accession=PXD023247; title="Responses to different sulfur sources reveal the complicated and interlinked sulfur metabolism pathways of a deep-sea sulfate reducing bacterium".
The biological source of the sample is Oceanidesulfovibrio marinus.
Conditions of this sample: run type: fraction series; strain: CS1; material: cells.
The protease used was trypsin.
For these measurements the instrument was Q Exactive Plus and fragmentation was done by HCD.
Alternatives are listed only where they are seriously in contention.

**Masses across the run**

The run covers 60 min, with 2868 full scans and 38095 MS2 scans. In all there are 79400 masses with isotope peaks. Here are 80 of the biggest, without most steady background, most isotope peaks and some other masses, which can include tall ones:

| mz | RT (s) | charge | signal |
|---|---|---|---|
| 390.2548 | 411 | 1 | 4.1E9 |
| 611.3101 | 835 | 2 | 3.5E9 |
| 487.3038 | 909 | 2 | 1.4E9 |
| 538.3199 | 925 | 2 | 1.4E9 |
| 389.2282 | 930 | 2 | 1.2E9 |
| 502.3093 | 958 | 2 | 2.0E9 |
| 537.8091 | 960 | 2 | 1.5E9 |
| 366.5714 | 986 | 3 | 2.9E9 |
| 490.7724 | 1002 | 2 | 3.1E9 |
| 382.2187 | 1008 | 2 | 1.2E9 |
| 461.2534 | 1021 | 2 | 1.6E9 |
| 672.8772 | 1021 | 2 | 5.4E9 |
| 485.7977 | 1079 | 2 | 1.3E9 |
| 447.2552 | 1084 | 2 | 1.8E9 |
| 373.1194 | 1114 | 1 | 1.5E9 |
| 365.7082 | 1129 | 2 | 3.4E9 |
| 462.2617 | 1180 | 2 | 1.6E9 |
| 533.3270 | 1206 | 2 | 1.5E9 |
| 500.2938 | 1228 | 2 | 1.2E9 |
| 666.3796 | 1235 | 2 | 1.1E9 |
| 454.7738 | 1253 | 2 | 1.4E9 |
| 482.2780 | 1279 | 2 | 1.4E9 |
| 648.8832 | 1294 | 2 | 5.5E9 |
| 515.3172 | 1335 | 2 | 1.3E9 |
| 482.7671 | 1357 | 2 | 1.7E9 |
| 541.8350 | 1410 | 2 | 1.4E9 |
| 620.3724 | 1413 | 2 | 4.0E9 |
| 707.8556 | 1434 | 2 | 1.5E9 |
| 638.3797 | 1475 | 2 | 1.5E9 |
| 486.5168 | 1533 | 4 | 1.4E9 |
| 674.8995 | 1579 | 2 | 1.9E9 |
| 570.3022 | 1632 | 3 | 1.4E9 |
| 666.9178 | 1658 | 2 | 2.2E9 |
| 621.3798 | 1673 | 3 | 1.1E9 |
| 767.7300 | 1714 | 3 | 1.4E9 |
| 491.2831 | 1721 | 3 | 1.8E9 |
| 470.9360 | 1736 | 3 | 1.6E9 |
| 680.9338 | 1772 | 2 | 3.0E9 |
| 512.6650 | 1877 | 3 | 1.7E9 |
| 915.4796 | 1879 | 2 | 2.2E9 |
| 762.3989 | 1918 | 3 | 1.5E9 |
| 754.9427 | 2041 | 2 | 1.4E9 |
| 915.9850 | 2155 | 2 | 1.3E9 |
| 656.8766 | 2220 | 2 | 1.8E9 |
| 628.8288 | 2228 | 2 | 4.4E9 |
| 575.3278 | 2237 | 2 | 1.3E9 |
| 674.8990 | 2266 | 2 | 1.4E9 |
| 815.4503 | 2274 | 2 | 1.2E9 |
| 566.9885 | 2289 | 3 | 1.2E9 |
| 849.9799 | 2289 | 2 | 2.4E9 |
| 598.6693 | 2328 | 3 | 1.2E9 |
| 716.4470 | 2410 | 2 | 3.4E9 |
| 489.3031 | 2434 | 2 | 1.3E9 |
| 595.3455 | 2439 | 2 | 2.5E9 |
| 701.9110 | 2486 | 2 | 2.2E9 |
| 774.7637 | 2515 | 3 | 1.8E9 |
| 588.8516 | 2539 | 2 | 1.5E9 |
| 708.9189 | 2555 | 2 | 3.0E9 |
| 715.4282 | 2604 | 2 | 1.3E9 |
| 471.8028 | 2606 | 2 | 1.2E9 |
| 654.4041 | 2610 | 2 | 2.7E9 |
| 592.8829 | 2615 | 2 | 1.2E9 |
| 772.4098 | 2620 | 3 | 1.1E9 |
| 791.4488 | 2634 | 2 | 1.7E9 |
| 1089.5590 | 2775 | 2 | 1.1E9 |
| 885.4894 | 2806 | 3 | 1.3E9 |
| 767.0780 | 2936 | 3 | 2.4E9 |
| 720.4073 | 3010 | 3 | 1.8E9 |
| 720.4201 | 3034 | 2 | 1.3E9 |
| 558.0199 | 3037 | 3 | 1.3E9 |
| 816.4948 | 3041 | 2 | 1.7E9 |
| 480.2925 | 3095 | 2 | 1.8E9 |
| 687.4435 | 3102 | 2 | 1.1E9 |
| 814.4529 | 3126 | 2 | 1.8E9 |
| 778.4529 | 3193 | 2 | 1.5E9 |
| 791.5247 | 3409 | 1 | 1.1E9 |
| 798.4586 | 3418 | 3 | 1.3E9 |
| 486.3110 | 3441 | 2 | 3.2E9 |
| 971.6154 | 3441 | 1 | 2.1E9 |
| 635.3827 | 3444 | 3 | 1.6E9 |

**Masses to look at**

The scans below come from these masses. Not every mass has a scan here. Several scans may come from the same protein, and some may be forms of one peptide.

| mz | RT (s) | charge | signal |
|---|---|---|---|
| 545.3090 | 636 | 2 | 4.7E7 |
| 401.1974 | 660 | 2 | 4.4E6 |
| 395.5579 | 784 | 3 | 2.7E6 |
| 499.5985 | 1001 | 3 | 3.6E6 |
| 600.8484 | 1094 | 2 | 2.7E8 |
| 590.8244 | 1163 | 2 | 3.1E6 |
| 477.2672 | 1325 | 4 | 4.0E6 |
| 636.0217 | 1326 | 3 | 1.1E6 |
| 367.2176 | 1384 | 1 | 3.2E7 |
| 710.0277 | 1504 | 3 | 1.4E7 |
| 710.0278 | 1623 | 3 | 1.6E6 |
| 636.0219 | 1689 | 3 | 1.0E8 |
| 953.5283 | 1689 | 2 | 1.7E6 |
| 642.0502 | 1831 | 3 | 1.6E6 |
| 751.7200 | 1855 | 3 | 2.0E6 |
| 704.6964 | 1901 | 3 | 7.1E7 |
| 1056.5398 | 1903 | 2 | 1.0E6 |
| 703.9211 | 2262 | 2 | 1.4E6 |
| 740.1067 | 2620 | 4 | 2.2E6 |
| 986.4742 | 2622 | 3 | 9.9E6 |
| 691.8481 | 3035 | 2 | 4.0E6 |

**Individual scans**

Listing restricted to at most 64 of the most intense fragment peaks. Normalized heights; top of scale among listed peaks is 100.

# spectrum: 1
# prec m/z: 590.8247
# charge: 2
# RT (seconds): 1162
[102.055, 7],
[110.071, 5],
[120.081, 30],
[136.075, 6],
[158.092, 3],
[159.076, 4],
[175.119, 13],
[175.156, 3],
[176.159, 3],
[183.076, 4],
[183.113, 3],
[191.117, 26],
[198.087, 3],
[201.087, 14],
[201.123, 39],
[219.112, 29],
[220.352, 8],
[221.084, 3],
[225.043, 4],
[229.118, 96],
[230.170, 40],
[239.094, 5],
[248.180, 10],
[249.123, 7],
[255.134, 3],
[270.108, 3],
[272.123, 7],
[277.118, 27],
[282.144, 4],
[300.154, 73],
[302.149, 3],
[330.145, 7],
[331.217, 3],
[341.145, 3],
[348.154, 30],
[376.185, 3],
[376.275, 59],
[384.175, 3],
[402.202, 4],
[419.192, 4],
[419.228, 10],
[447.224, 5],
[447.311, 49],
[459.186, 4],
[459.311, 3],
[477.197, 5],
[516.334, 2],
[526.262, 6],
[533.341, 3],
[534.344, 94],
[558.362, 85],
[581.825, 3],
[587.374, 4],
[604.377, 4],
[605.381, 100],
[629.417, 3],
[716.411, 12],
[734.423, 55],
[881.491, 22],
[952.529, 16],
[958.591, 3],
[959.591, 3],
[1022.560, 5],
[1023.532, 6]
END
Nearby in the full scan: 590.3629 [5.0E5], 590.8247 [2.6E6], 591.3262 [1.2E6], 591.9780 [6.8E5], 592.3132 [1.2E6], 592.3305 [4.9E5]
Assignment: VEAFEASAK(tmt) (0.99)
Annotation:
| m/z | ion |
|---|---|
| 605.381 | y(4) |
| 229.118 | b(2) |
| 534.344 | y(3) |
| 300.154 | b(3) |
| 376.275 | y(1) |
| 734.423 | y(5) |
| 447.311 | y(2) |
| 230.170 | cleaved tag |
| 201.123 | a(2) |
| 348.154 | int EAF |
| 120.081 | imm. F |
| 219.112 | int AF |
| 277.118 | int FE |
| 191.117 | int AF-CO |
| 881.491 | y(6) |
| 952.529 | y(7) |
| 201.087 | int EA |
| 716.411 | y(5)-H2O |
| 419.228 | a(4) |
| 102.055 | imm. E |
| 249.123 | int FE-CO |
| 330.145 | int EAF-H2O |
| 477.197 | int EAFE |
| 447.224 | b(4) |
| 587.374 | y(4)-H2O |
| 419.192 | int AFEA |
| 159.076 | int AS |
| 183.076 | int EA-H2O |
| 282.144 | b(3)-H2O |
| 516.334 | y(3)-H2O |

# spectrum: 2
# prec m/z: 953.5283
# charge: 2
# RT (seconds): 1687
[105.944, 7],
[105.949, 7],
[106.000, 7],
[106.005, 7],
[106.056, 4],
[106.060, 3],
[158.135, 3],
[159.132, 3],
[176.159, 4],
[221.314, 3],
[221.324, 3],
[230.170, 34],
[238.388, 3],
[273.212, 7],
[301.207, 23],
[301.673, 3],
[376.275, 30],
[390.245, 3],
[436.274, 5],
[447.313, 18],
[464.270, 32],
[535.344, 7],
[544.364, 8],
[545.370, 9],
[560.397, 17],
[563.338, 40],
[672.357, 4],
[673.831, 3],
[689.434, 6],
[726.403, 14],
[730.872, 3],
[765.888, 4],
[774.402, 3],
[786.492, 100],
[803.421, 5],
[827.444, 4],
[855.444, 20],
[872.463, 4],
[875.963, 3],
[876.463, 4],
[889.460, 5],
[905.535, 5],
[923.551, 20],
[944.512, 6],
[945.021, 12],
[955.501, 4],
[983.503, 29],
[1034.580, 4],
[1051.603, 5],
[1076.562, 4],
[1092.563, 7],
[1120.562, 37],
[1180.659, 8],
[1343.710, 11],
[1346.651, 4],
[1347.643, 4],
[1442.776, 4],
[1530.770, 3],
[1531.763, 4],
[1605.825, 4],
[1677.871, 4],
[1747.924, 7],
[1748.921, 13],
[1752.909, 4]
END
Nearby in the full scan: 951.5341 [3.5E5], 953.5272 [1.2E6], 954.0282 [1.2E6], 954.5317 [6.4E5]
Assignment: (tmt)-AYVYEQHPELAK(tmt) (0.99)
Annotation:
| m/z | ion |
|---|---|
| 786.492 | y(5) |
| 563.338 | b(3) |
| 1120.562 | b(7) |
| 230.170 | cleaved tag |
| 464.270 | b(2) |
| 376.275 | y(1) |
| 983.503 | b(6) |
| 301.207 | b(1) |
| 855.444 | b(5) |
| 923.551 | y(6) |
| 447.313 | y(2) |
| 560.397 | y(3) |
| 726.403 | b(4) |
| 945.021 | prec-NH3^2 |
| 1343.710 | y(9) |
| 1180.659 | y(8) |
| 273.212 | a(1) |
| 535.344 | a(3) |
| 1092.563 | a(7) |
| 944.512 | prec-H2O^2 |
| 689.434 | y(4) |
| 1051.603 | y(7) |
| 436.274 | a(2) |
| 803.421 | y(11)^2 |
| 905.535 | y(6)-H2O |
| 1531.763 | b(11) isotope |
| 1347.643 | b(9) isotope |
| 1442.776 | y(10) |
| 1605.825 | y(11) |
| 672.357 | y(9)^2 |
| 1034.580 | y(7)-NH3 |
| 1346.651 | b(9) |
| 955.501 | a(6) |
| 765.888 | b(11)^2 |
| 827.444 | a(5) |
| 673.831 | b(9)^2 |
| 1530.770 | b(11) |

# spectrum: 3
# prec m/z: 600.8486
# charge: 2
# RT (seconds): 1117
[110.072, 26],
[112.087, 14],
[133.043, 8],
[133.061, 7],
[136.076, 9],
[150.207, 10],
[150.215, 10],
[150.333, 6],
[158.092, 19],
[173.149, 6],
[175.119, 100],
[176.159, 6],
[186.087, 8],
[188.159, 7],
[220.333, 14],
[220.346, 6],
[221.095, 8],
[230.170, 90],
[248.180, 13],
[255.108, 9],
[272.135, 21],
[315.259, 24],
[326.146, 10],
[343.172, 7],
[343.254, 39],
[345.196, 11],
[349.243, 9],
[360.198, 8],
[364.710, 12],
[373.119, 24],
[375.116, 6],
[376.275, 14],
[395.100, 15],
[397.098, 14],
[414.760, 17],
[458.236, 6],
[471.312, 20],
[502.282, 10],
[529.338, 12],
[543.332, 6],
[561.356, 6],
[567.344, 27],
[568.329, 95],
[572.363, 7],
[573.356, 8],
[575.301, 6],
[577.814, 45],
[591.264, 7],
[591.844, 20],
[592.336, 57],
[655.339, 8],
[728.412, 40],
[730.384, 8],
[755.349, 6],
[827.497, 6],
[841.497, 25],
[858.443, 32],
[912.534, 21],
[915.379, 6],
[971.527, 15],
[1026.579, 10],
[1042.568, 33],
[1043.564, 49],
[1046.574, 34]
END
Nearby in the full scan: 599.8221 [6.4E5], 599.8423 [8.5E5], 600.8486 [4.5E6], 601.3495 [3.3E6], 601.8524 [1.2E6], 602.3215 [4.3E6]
Assignment: (tmt)-DVVVNAAQR (0.98)
Annotation:
| m/z | ion |
|---|---|
| 175.119 | y(1) |
| 230.170 | cleaved tag |
| 592.336 | prec-NH3^2 |
| 591.844 | prec-H2O^2 |
| 158.092 | y(1)-NH3 |
| 112.087 | imm. R-NH3 |
| 345.196 | b(1) |
| 1026.579 | b(8) |
| 543.332 | b(3) |

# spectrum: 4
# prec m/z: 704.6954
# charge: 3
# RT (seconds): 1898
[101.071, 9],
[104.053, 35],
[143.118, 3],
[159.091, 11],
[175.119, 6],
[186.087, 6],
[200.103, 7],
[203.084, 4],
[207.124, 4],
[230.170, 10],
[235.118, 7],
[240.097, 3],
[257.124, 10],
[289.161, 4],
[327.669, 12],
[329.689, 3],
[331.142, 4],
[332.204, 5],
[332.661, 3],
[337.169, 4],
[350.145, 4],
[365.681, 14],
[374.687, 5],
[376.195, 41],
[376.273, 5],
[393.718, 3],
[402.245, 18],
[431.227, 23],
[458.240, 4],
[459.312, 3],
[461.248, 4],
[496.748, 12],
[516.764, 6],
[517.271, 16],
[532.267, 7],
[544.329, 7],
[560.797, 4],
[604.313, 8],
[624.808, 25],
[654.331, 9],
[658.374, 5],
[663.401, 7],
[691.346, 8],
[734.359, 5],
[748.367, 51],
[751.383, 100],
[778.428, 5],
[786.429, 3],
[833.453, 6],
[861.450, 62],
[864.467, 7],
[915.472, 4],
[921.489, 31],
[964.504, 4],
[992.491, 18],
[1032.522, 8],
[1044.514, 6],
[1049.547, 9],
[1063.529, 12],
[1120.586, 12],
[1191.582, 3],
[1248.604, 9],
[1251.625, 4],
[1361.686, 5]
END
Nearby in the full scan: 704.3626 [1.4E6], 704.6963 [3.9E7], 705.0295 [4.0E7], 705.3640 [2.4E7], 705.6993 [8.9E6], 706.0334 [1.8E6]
Assignment: (tmt)-SSEASGLMAQGLPHDLNR (0.99)
Annotation:
| m/z | ion |
|---|---|
| 751.383 | y(6) |
| 861.450 | b(7) |
| 748.367 | b(6) |
| 376.195 | y(6)^2 |
| 104.053 | imm. M |
| 921.489 | y(8) |
| 402.245 | y(3) |
| 992.491 | b(8) |
| 517.271 | y(4) |
| 1063.529 | b(9) |
| 1120.586 | y(10) |
| 327.669 | y(5)^2 |
| 257.124 | int AQG |
| 230.170 | cleaved tag |
| 1049.547 | y(9) |
| 101.071 | imm. Q |
| 1248.604 | b(11) |
| 654.331 | y(5) |
| 604.313 | b(4) |
| 691.346 | b(5) |
| 1032.522 | y(9)-NH3 |
| 235.118 | int PH |
| 864.467 | y(7) |
| 200.103 | int AQ |
| 175.119 | y(1) |
| 516.764 | y(9)-NH3^2 |
| 833.453 | a(7) |
| 186.087 | int QG |
| 734.359 | y(6)-NH3 |
| 1361.686 | b(12) |
| 289.161 | y(2) |
| 331.142 | int MAQ |
| 461.248 | y(8)^2 |
| 560.797 | y(10)^2 |
| 203.084 | int MA |
| 1251.625 | y(11) |
| 207.124 | int PH-CO |
| 350.145 | int PHD |
| 1191.582 | b(10) |

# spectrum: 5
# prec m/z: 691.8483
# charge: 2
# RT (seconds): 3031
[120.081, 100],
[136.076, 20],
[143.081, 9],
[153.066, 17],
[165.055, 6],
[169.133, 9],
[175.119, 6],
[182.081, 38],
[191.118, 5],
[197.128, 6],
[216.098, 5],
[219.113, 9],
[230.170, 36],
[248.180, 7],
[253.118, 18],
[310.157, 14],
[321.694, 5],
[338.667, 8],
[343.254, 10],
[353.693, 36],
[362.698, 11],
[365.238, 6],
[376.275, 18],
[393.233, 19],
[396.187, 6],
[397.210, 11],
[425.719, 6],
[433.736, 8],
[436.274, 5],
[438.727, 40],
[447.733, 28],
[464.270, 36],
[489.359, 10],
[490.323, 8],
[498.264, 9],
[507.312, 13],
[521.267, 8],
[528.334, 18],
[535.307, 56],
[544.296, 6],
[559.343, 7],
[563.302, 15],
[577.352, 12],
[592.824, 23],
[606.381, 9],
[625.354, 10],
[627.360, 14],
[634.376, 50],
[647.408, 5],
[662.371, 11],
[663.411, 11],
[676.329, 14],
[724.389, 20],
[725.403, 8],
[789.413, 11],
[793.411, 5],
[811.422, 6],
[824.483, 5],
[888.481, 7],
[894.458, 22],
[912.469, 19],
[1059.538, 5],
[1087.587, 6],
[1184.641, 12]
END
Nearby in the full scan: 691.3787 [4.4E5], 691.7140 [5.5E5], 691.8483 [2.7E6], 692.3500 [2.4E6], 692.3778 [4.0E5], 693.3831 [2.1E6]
Assignment: (tmt)-IFSM(ox)STFAAY (0.99)
Annotation:
| m/z | ion |
|---|---|
| 120.081 | imm. F |
| 182.081 | y(1) |
| 230.170 | cleaved tag |
| 894.458 | b(6)-H2O |
| 136.076 | imm. Y |
| 724.389 | b(4) |
| 912.469 | b(6) |
| 253.118 | y(2) |
| 577.352 | b(3) |
| 343.254 | b(1) |
| 490.323 | b(2) |
| 559.343 | b(3)-H2O |
| 811.422 | b(5) |
| 1059.538 | b(7) |
| 793.411 | b(5)-H2O |

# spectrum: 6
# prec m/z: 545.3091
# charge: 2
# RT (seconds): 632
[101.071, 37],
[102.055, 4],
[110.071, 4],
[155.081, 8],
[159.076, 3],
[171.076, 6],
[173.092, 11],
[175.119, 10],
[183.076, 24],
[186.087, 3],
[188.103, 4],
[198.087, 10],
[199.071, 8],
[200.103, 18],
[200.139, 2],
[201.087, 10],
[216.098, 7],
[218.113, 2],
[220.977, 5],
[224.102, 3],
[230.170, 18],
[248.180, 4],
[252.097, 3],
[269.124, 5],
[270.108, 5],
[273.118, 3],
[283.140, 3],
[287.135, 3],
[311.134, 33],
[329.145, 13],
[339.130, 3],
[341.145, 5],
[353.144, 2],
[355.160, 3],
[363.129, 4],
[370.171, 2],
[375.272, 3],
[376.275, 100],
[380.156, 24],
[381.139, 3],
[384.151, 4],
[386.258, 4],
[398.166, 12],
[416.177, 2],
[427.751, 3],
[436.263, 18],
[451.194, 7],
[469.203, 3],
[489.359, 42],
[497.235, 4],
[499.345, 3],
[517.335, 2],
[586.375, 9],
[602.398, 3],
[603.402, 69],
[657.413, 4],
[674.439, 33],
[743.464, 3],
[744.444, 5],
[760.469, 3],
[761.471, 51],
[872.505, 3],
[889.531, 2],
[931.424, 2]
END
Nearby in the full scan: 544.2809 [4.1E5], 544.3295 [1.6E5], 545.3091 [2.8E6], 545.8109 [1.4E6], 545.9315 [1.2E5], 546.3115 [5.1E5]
Assignment: EAQSANIK(tmt) (0.99)
Annotation:
| m/z | ion |
|---|---|
| 376.275 | y(1) |
| 603.402 | y(3) |
| 761.471 | y(5) |
| 489.359 | y(2) |
| 101.071 | imm. Q |
| 674.439 | y(4) |
| 311.134 | b(3)-H2O |
| 183.076 | b(2)-H2O |
| 230.170 | cleaved tag |
| 436.263 | y(6)-H2O^2 |
| 200.103 | int AQ |
| 329.145 | b(3) |
| 398.166 | b(4)-H2O |
| 173.092 | a(2) |
| 198.087 | int QS-H2O |
| 201.087 | b(2) |
| 586.375 | y(3)-NH3 |
| 216.098 | int QS |
| 269.124 | int AQS-H2O |
| 744.444 | y(5)-NH3 |
| 657.413 | y(4)-NH3 |
| 188.103 | int QS-CO |
| 102.055 | a(1) |
| 469.203 | b(5)-H2O |
| 159.076 | int SA |
| 273.118 | int SAN |
| 743.464 | y(5)-H2O |
| 287.135 | int AQS |
| 186.087 | int AN |
| 872.505 | y(6)-NH3 |
| 416.177 | b(4) |
| 889.531 | y(6) |

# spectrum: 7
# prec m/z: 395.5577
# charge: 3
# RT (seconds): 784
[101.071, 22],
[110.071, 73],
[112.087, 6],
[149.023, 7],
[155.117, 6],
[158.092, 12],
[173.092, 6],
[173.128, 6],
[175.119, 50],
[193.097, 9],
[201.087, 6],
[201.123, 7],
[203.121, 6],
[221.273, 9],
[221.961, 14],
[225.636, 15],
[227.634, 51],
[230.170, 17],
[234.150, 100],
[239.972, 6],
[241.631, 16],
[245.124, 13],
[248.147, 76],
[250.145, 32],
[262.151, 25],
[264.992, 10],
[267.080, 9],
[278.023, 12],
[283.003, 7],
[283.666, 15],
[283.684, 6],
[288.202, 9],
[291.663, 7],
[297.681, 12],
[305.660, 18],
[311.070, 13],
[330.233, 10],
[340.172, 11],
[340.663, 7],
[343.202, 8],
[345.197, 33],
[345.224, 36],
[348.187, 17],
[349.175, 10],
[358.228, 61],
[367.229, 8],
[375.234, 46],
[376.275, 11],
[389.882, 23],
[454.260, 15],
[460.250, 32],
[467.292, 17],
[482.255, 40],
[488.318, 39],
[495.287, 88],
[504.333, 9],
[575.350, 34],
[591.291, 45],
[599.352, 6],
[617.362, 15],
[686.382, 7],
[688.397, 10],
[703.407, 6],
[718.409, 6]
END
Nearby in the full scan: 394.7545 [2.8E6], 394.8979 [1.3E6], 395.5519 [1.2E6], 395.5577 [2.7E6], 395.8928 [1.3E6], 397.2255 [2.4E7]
Assignment: (tmt)-DHQSLLSR (0.99)
Annotation:
| m/z | ion |
|---|---|
| 110.071 | imm. H |
| 175.119 | y(1) |
| 375.234 | y(3) |
| 482.255 | b(2) |
| 488.318 | y(4) |
| 575.350 | y(5) |
| 345.197 | b(1) |
| 262.151 | y(2) |
| 389.882 | prec-NH3^3 |
| 101.071 | imm. Q |
| 305.660 | b(3)^2 |
| 230.170 | cleaved tag |
| 241.631 | b(2)^2 |
| 454.260 | a(2) |
| 245.124 | y(2)-NH3 |
| 158.092 | y(1)-NH3 |
| 340.172 | b(4)-H2O^2 |
| 349.175 | b(4)^2 |
| 343.202 | y(6)-H2O^2 |
| 340.663 | b(4)-NH3^2 |
| 686.382 | y(6)-NH3 |
| 112.087 | imm. R-NH3 |
| 703.407 | y(6) |

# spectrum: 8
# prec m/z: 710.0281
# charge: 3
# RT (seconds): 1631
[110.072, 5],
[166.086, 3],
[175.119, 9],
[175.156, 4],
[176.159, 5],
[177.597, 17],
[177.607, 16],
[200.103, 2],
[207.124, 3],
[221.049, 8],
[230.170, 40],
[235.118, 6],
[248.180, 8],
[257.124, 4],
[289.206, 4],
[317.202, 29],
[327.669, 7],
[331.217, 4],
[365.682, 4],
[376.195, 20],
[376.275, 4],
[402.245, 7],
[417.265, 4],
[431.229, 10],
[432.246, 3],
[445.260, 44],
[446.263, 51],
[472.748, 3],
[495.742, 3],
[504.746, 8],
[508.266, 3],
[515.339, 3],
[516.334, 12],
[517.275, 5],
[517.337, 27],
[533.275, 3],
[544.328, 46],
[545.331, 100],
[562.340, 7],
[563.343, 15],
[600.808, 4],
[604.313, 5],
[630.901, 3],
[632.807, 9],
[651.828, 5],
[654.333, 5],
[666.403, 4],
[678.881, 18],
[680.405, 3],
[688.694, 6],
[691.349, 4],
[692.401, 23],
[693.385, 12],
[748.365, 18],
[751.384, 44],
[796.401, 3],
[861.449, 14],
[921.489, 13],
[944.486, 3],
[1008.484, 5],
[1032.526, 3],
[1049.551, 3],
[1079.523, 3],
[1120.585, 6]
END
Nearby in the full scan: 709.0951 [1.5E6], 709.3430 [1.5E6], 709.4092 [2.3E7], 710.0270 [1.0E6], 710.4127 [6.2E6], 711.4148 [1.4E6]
Compared with scan 4, the neutral mass is about 16.00 Da heavier. Recurring here: that scan's y(4), y(5), y(5)^2, y(6), y(6)^2, y(8), y(9) and y(10). Moved by the same mass: scan 4's b(8) to 1008.484, b(9) to 1079.523.
Assignment: (tmt)-SSEASGLM(ox)AQGLPHDLNR (0.99)
Annotation:
| m/z | ion |
|---|---|
| 751.384 | y(6) |
| 230.170 | cleaved tag |
| 317.202 | b(1) |
| 376.195 | y(6)^2 |
| 748.365 | b(6) |
| 861.449 | b(7) |
| 921.489 | y(8) |
| 175.119 | y(1) |
| 402.245 | y(3) |
| 327.669 | y(5)^2 |
| 688.694 | prec-CH4SO^3 |
| 1120.585 | y(10) |
| 517.275 | y(4) |
| 1008.484 | b(8) |
| 110.072 | imm. H |
| 604.313 | b(4) |
| 654.333 | y(5) |
| 691.349 | b(5) |
| 289.206 | a(1) |
| 257.124 | int AQG |
| 944.486 | b(8)-CH4SO |
| 1049.551 | y(9) |
| 533.275 | b(3) |
| 1079.523 | b(9) |
| 1032.526 | y(9)-NH3 |

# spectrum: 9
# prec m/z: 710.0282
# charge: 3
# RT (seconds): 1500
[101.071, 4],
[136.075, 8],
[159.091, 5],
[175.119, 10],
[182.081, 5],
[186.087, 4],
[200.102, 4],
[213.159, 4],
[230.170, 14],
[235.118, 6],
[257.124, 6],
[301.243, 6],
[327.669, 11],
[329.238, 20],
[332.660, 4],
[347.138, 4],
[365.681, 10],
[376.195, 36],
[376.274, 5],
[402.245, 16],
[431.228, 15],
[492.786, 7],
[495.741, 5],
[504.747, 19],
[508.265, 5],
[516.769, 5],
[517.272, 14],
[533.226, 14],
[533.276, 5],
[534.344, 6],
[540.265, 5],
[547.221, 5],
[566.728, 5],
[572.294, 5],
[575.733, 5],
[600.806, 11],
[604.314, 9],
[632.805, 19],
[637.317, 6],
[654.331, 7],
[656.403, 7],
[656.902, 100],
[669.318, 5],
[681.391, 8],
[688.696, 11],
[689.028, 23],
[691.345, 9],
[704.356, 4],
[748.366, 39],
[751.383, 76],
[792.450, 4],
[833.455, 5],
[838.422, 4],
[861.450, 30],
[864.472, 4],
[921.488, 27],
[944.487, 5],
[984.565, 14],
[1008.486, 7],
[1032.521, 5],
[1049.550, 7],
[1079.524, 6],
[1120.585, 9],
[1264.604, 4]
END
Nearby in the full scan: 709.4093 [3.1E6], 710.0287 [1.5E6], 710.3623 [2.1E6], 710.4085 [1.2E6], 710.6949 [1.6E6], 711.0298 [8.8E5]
Same precursor as scan 8, but 2 min earlier. The peaks in common include scan 8's y(4), y(5), y(5)^2, y(6), y(6)^2, y(8), y(9) and y(10).
Assignment: (tmt)-SSEASGLM(ox)AQGLPHDLNR (0.99)
Annotation:
| m/z | ion |
|---|---|
| 751.383 | y(6) |
| 748.366 | b(6) |
| 376.195 | y(6)^2 |
| 861.450 | b(7) |
| 921.488 | y(8) |
| 689.028 | prec-CH4SO^3 isotope |
| 402.245 | y(3) |
| 517.272 | y(4) |
| 230.170 | cleaved tag |
| 327.669 | y(5)^2 |
| 688.696 | prec-CH4SO^3 |
| 175.119 | y(1) |
| 691.345 | b(5) |
| 604.314 | b(4) |
| 1120.585 | y(10) |
| 1049.550 | y(9) |
| 1008.486 | b(8) |
| 654.331 | y(5) |
| 235.118 | int PH |
| 257.124 | int AQG |
| 1079.524 | b(9) |
| 833.455 | a(7) |
| 1032.521 | y(9)-NH3 |
| 944.487 | b(8)-CH4SO |
| 533.276 | b(3) |
| 516.769 | y(9)-NH3^2 |
| 1264.604 | b(11) |
| 864.472 | y(7) |
| 200.102 | int AQ |
| 101.071 | imm. Q |
| 347.138 | int M(ox)AQ |
| 186.087 | int QG |
| 704.356 | prec-NH3^3 |

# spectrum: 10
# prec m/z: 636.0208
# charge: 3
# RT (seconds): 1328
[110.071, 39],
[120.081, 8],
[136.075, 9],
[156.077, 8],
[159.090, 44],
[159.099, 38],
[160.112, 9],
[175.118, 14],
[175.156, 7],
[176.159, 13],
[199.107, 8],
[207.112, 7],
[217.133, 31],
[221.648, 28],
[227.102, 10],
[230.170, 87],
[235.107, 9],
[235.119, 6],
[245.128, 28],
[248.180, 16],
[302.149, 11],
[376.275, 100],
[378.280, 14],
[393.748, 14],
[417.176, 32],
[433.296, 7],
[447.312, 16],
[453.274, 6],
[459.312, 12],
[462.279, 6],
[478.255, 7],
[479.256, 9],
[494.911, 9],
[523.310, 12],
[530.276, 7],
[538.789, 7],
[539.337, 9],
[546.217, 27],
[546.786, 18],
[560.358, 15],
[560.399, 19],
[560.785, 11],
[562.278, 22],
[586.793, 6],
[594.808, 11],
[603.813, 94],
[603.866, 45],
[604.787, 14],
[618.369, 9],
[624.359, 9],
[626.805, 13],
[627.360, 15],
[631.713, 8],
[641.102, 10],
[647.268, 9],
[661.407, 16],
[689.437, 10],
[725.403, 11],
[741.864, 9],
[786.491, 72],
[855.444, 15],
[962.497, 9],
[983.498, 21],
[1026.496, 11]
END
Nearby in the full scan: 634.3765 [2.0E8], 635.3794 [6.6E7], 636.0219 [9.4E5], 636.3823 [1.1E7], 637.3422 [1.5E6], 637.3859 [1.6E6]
Same neutral mass as scan 2, at another charge, but 6 min earlier. Recurring here: scan 2's b(5), b(6), y(1), y(2), y(3), y(4) and y(5).
Assignment: (tmt)-AYVYEQHPELAK(tmt) (0.99)
Annotation:
| m/z | ion |
|---|---|
| 376.275 | y(1) |
| 230.170 | cleaved tag |
| 786.491 | y(5) |
| 110.071 | imm. H |
| 983.498 | b(6) |
| 560.399 | y(3) |
| 447.312 | y(2) |
| 855.444 | b(5) |
| 393.748 | y(5)^2 |
| 560.785 | b(7)^2 |
| 689.437 | y(4) |
| 136.075 | imm. Y |
| 453.274 | y(6)-H2O^2 |
| 462.279 | y(6)^2 |

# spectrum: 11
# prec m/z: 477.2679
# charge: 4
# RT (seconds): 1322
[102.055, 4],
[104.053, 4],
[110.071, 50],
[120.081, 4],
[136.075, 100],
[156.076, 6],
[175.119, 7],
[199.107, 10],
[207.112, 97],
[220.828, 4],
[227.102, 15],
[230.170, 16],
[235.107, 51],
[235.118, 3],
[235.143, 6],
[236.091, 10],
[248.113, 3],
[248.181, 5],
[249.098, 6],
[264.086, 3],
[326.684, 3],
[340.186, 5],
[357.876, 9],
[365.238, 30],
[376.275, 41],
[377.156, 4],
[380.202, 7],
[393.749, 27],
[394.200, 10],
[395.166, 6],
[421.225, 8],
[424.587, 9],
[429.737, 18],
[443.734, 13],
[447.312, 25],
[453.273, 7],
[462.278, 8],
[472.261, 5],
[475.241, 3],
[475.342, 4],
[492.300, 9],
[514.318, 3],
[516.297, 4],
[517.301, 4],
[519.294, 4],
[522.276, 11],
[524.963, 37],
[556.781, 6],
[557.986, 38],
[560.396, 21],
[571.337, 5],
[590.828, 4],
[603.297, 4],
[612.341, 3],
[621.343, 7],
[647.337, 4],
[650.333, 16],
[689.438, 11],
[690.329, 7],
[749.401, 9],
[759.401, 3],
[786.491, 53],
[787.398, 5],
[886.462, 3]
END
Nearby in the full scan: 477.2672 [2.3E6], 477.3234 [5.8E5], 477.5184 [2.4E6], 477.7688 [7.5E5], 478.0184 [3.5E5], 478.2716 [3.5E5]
The same neutral mass as scan 2, at another charge, but 6 min earlier. Shared peaks include that scan's y(1), y(2), y(3), y(4) and y(5).
Assignment: (tmt)-AYVYEQHPELAK(tmt) (0.99)
Annotation:
| m/z | ion |
|---|---|
| 136.075 | imm. Y |
| 786.491 | y(5) |
| 110.071 | imm. H |
| 376.275 | y(1) |
| 393.749 | y(5)^2 |
| 447.312 | y(2) |
| 560.396 | y(3) |
| 230.170 | cleaved tag |
| 689.438 | y(4) |
| 462.278 | y(6)^2 |
| 453.273 | y(6)-H2O^2 |
| 395.166 | int EQH |
| 340.186 | int PEL |
| 517.301 | y(7)-H2O^2 |
| 590.828 | y(8)^2 |
| 102.055 | imm. E |
| 377.156 | int EQH-H2O |

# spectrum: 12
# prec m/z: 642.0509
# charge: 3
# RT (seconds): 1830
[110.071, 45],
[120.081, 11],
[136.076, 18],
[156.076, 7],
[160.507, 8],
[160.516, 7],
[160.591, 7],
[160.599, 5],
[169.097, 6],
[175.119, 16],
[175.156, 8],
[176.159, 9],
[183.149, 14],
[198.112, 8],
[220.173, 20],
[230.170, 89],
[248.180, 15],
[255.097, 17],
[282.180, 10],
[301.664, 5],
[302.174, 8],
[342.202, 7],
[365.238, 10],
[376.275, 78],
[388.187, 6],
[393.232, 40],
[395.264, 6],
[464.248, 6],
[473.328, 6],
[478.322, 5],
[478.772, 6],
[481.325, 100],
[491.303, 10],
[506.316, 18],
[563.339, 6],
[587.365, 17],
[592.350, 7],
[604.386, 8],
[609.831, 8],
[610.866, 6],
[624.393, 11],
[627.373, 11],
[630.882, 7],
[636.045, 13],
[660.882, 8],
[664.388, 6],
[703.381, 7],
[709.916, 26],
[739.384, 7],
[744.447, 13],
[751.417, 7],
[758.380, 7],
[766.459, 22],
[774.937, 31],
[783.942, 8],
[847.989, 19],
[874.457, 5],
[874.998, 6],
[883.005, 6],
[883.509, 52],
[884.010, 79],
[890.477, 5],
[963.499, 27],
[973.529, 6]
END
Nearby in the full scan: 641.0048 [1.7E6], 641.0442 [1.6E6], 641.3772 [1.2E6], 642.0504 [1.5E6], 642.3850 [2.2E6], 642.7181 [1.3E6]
Assignment: (tmt)-YIGTSPDK(tmt)LDK(tmt) (0.99)
Annotation:
| m/z | ion |
|---|---|
| 481.325 | y(4)^2 |
| 230.170 | cleaved tag |
| 376.275 | y(1) |
| 393.232 | b(1) |
| 774.937 | b(10)^2 |
| 963.499 | b(7) |
| 709.916 | y(9)^2 |
| 766.459 | y(10)^2 |
| 136.076 | imm. Y |
| 506.316 | b(2) |
| 587.365 | y(6)^2 |
| 636.045 | prec-H2O^3 |
| 491.303 | y(2) |
| 365.238 | a(1) |
| 604.386 | y(3) |
| 660.882 | b(8)^2 |
| 751.417 | b(5) |
| 630.882 | y(7)^2 |
| 664.388 | b(4) |
| 563.339 | b(3) |
| 478.322 | a(2) |

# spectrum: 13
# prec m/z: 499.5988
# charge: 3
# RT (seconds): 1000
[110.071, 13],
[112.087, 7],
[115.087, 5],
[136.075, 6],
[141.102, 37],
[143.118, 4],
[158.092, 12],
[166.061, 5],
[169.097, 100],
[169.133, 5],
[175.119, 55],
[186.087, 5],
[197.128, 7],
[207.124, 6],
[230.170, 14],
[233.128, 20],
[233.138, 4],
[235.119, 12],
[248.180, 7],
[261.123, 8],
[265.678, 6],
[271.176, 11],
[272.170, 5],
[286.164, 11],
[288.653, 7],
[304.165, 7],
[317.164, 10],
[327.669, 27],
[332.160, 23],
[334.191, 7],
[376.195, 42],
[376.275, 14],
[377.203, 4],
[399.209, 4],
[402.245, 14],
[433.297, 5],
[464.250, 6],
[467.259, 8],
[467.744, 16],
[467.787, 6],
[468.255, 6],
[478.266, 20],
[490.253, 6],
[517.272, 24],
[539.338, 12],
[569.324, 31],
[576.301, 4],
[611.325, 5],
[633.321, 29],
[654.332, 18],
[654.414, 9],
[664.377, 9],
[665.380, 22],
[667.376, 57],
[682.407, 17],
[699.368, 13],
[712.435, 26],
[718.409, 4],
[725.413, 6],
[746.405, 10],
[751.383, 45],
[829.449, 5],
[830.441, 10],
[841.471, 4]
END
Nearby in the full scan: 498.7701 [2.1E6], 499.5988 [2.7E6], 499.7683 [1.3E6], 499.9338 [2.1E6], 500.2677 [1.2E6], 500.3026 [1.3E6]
Compared with scan 8, the neutral mass is about 631.29 Da lighter. The peaks in common include scan 8's y(1), y(3), y(4), y(5), y(5)^2, y(6) and y(6)^2. Shifted by that mass: scan 8's b(8) to 377.203 (b(1) here).
Assignment: (tmt)-M(ox)AQGLPHDLNR (0.99)
Annotation:
| m/z | ion |
|---|---|
| 175.119 | y(1) |
| 751.383 | y(6) |
| 376.195 | y(6)^2 |
| 569.324 | b(4)-CH4SO |
| 633.321 | b(4) |
| 327.669 | y(5)^2 |
| 517.272 | y(4) |
| 478.266 | prec-CH4SO^3 |
| 654.332 | y(5) |
| 682.407 | b(5)-CH4SO |
| 230.170 | cleaved tag |
| 402.245 | y(3) |
| 110.071 | imm. H |
| 158.092 | y(1)-NH3 |
| 746.405 | b(5) |
| 112.087 | imm. R-NH3 |
| 377.203 | b(1) |
| 576.301 | b(3) |
| 718.409 | a(5) |

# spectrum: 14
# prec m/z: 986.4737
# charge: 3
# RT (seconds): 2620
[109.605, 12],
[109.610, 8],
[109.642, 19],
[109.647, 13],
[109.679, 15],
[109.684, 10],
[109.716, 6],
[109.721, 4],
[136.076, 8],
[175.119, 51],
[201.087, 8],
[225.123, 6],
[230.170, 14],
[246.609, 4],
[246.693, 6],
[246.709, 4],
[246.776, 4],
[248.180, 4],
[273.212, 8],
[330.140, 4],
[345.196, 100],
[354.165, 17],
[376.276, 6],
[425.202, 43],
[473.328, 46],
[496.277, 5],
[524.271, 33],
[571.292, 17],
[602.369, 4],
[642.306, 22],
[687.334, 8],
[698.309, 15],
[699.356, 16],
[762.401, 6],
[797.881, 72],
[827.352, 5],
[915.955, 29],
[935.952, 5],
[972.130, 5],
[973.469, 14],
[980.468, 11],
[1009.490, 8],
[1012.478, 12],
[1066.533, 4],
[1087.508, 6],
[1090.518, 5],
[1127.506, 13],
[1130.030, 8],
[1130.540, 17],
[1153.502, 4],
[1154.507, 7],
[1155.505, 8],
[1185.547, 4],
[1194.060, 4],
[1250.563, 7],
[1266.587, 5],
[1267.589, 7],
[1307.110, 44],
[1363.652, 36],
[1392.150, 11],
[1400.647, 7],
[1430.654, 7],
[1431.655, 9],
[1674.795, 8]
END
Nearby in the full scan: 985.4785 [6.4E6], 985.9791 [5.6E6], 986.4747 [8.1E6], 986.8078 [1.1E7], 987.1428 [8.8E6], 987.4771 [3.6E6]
Assignment: (tmt)-DPEQPSEDRPVDYLFIESTYGDR (0.99)
Annotation:
| m/z | ion |
|---|---|
| 345.196 | b(1) |
| 797.881 | b(12)^2 |
| 175.119 | y(1) |
| 1307.110 | y(22)^2 |
| 1363.652 | y(11) |
| 915.955 | y(15)^2 |
| 642.306 | b(9)^2 |
| 571.292 | b(3) |
| 1130.540 | y(19)^2 isotope |
| 699.356 | b(4) |
| 698.309 | y(6) |
| 230.170 | cleaved tag |
| 973.469 | y(16)^2 |
| 1127.506 | b(8) |
| 1012.478 | b(7) |
| 1392.150 | b(22)^2 |
| 980.468 | prec-H2O^3 |
| 1130.030 | y(19)^2 |
| 1674.795 | y(14) |
| 1009.490 | b(15)^2 |
| 136.076 | imm. Y |
| 1267.589 | b(9)-NH3 isotope |
| 1087.508 | y(9) |
| 935.952 | b(14)^2 |
| 827.352 | y(7) |
| 1266.587 | b(9)-NH3 |
| 1194.060 | y(20)^2 |
| 1185.547 | y(20)-NH3^2 |
| 330.140 | y(3)-NH3 |

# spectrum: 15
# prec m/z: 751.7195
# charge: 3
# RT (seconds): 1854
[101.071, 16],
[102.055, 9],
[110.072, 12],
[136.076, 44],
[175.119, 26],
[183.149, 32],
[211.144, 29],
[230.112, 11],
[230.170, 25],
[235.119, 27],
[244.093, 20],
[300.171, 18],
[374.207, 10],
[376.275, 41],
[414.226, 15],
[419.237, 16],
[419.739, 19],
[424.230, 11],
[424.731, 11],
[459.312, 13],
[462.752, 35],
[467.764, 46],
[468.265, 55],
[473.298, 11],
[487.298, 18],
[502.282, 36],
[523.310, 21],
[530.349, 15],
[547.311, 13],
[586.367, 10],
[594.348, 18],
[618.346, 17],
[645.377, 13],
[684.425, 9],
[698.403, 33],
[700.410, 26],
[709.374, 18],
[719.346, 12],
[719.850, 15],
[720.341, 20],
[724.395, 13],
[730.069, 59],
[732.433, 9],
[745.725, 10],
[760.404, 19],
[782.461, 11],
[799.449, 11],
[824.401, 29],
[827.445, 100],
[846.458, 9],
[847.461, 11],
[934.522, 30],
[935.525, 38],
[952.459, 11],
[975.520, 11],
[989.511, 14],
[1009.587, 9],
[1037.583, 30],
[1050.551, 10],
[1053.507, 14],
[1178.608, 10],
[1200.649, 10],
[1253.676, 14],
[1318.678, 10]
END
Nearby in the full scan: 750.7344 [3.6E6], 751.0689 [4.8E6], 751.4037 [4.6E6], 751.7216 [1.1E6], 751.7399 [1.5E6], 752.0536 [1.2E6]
Assignment: (tmt)-GNTPVEPLYTQDDAM(ox)K(tmt) (0.99)
Annotation:
| m/z | ion |
|---|---|
| 827.445 | b(6) |
| 136.076 | imm. Y |
| 376.275 | y(1) |
| 502.282 | b(3) |
| 698.403 | b(5) |
| 1037.583 | b(8) |
| 824.401 | y(5) |
| 230.170 | cleaved tag |
| 523.310 | y(2) |
| 760.404 | y(5)-CH4SO |
| 594.348 | y(3) |
| 709.374 | y(4) |
| 101.071 | imm. Q |
| 530.349 | y(3)-CH4SO |
| 1053.507 | y(7) |
| 989.511 | y(7)-CH4SO |
| 645.377 | y(4)-CH4SO |
| 459.312 | y(2)-CH4SO |
| 952.459 | y(6) |
| 799.449 | a(6) |
| 374.207 | int PLY |
| 1200.649 | b(9) |
| 1009.587 | a(8) |
| 102.055 | imm. E |
Probable second peptide in the scan: (tmt)-M(ox)AVALDQVQDPHNVGALAR (3+, m/z 750.73): y(1) 175.119, y(5) 487.298, b(3) 547.311, y(6) 586.367, b(4) 618.346, y(7) 700.410, b(6) 846.458, y(9) 934.522

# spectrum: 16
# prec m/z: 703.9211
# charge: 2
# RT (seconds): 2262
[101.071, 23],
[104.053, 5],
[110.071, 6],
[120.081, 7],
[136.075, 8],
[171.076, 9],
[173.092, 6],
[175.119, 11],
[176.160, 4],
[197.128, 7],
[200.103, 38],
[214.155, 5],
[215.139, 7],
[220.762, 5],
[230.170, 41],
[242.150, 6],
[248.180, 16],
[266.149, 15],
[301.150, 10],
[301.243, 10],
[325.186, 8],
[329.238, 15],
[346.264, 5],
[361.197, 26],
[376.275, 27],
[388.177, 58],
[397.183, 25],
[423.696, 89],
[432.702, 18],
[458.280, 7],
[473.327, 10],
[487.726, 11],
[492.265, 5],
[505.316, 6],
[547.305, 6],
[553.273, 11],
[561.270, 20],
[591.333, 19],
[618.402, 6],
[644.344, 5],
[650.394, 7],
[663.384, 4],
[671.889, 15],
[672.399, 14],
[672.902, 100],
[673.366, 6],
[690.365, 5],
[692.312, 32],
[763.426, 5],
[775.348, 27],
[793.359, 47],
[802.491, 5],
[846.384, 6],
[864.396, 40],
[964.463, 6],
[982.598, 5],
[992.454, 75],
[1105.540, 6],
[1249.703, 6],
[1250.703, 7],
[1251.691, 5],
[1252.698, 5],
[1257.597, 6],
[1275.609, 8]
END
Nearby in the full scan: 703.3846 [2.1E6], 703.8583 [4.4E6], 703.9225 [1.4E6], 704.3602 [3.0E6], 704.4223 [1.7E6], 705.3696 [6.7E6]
Assignment: (tmt)-VEMTVIEK(tmt) (0.75); other (0.25)
Annotation:
| m/z | ion |
|---|---|
| 230.170 | cleaved tag |
| 376.275 | y(1) |
| 329.238 | b(1) |
| 301.243 | a(1) |
| 458.280 | b(2) |
| 505.316 | y(2) |
| 618.402 | y(3) |
| 690.365 | b(4) |
| 104.053 | imm. M |

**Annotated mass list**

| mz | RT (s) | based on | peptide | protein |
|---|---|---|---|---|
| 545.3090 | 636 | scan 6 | EAQSANIK(tmt) | Uncharacterized protein (A0A6P1ZLU3) |
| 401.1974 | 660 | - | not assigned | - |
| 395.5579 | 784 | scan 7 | (tmt)-DHQSLLSR | Insulinase family protein (A0ABX6NDZ7) |
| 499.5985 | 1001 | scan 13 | (tmt)-M(ox)AQGLPHDLNR | Insulinase family protein (A0ABX6NDZ7) |
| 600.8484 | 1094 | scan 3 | (tmt)-DVVVNAAQR | Insulinase family protein (A0ABX6NDZ7) |
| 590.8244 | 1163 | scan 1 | VEAFEASAK(tmt) | Uncharacterized protein (A0A6P1ZLU3) |
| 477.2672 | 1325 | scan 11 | (tmt)-AYVYEQHPELAK(tmt) | Uncharacterized protein (A0A6P1ZLU3) |
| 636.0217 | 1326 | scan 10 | (tmt)-AYVYEQHPELAK(tmt) | Uncharacterized protein (A0A6P1ZLU3) |
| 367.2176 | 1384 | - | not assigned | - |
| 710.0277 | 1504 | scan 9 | (tmt)-SSEASGLM(ox)AQGLPHDLNR | Insulinase family protein (A0ABX6NDZ7) |
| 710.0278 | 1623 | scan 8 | (tmt)-SSEASGLM(ox)AQGLPHDLNR | Insulinase family protein (A0ABX6NDZ7) |
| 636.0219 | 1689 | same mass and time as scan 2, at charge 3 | (tmt)-AYVYEQHPELAK(tmt) | Uncharacterized protein (A0A6P1ZLU3) |
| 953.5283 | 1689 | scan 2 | (tmt)-AYVYEQHPELAK(tmt) | Uncharacterized protein (A0A6P1ZLU3) |
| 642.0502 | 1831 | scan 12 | (tmt)-YIGTSPDK(tmt)LDK(tmt) | Insulinase family protein (A0ABX6NDZ7) |
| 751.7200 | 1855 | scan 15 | (tmt)-GNTPVEPLYTQDDAM(ox)K(tmt) | MBL fold metallo-hydrolase (A0A6P1ZHB3) |
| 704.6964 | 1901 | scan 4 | (tmt)-SSEASGLMAQGLPHDLNR | Insulinase family protein (A0ABX6NDZ7) |
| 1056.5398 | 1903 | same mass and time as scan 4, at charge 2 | (tmt)-SSEASGLMAQGLPHDLNR | Insulinase family protein (A0ABX6NDZ7) |
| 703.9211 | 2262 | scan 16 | (tmt)-VEMTVIEK(tmt) (uncertain) | MBL fold metallo-hydrolase (A0A6P1ZHB3), if the peptide is right |
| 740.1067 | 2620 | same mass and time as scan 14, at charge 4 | (tmt)-DPEQPSEDRPVDYLFIESTYGDR | MBL fold metallo-hydrolase (A0A6P1ZHB3) |
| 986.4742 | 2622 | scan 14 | (tmt)-DPEQPSEDRPVDYLFIESTYGDR | MBL fold metallo-hydrolase (A0A6P1ZHB3) |
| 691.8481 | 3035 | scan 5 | (tmt)-IFSM(ox)STFAAY | Uncharacterized protein (A0A6P1ZLU3) |

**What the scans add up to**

- Scans 1, 2, 5, 6, 10 and 11: 4 peptides of Uncharacterized protein (DQK91_02315, A0A6P1ZLU3). These scans cover residues 7-16, 23-30, 55-66 and 141-149 of its 227 residues.
- Scans 3, 4, 7, 8, 9, 12 and 13: 5 peptides of Insulinase family protein (E8L03_07705, A0ABX6NDZ7). These scans cover residues 690-698, 796-806 and 842-867 of its 901 residues.
- Scans 14 and 15: 2 peptides of MBL fold metallo-hydrolase (DQK91_08175, A0A6P1ZHB3). These scans cover residues 118-133 and 205-227 of its 545 residues. Scan 16 may belong here too.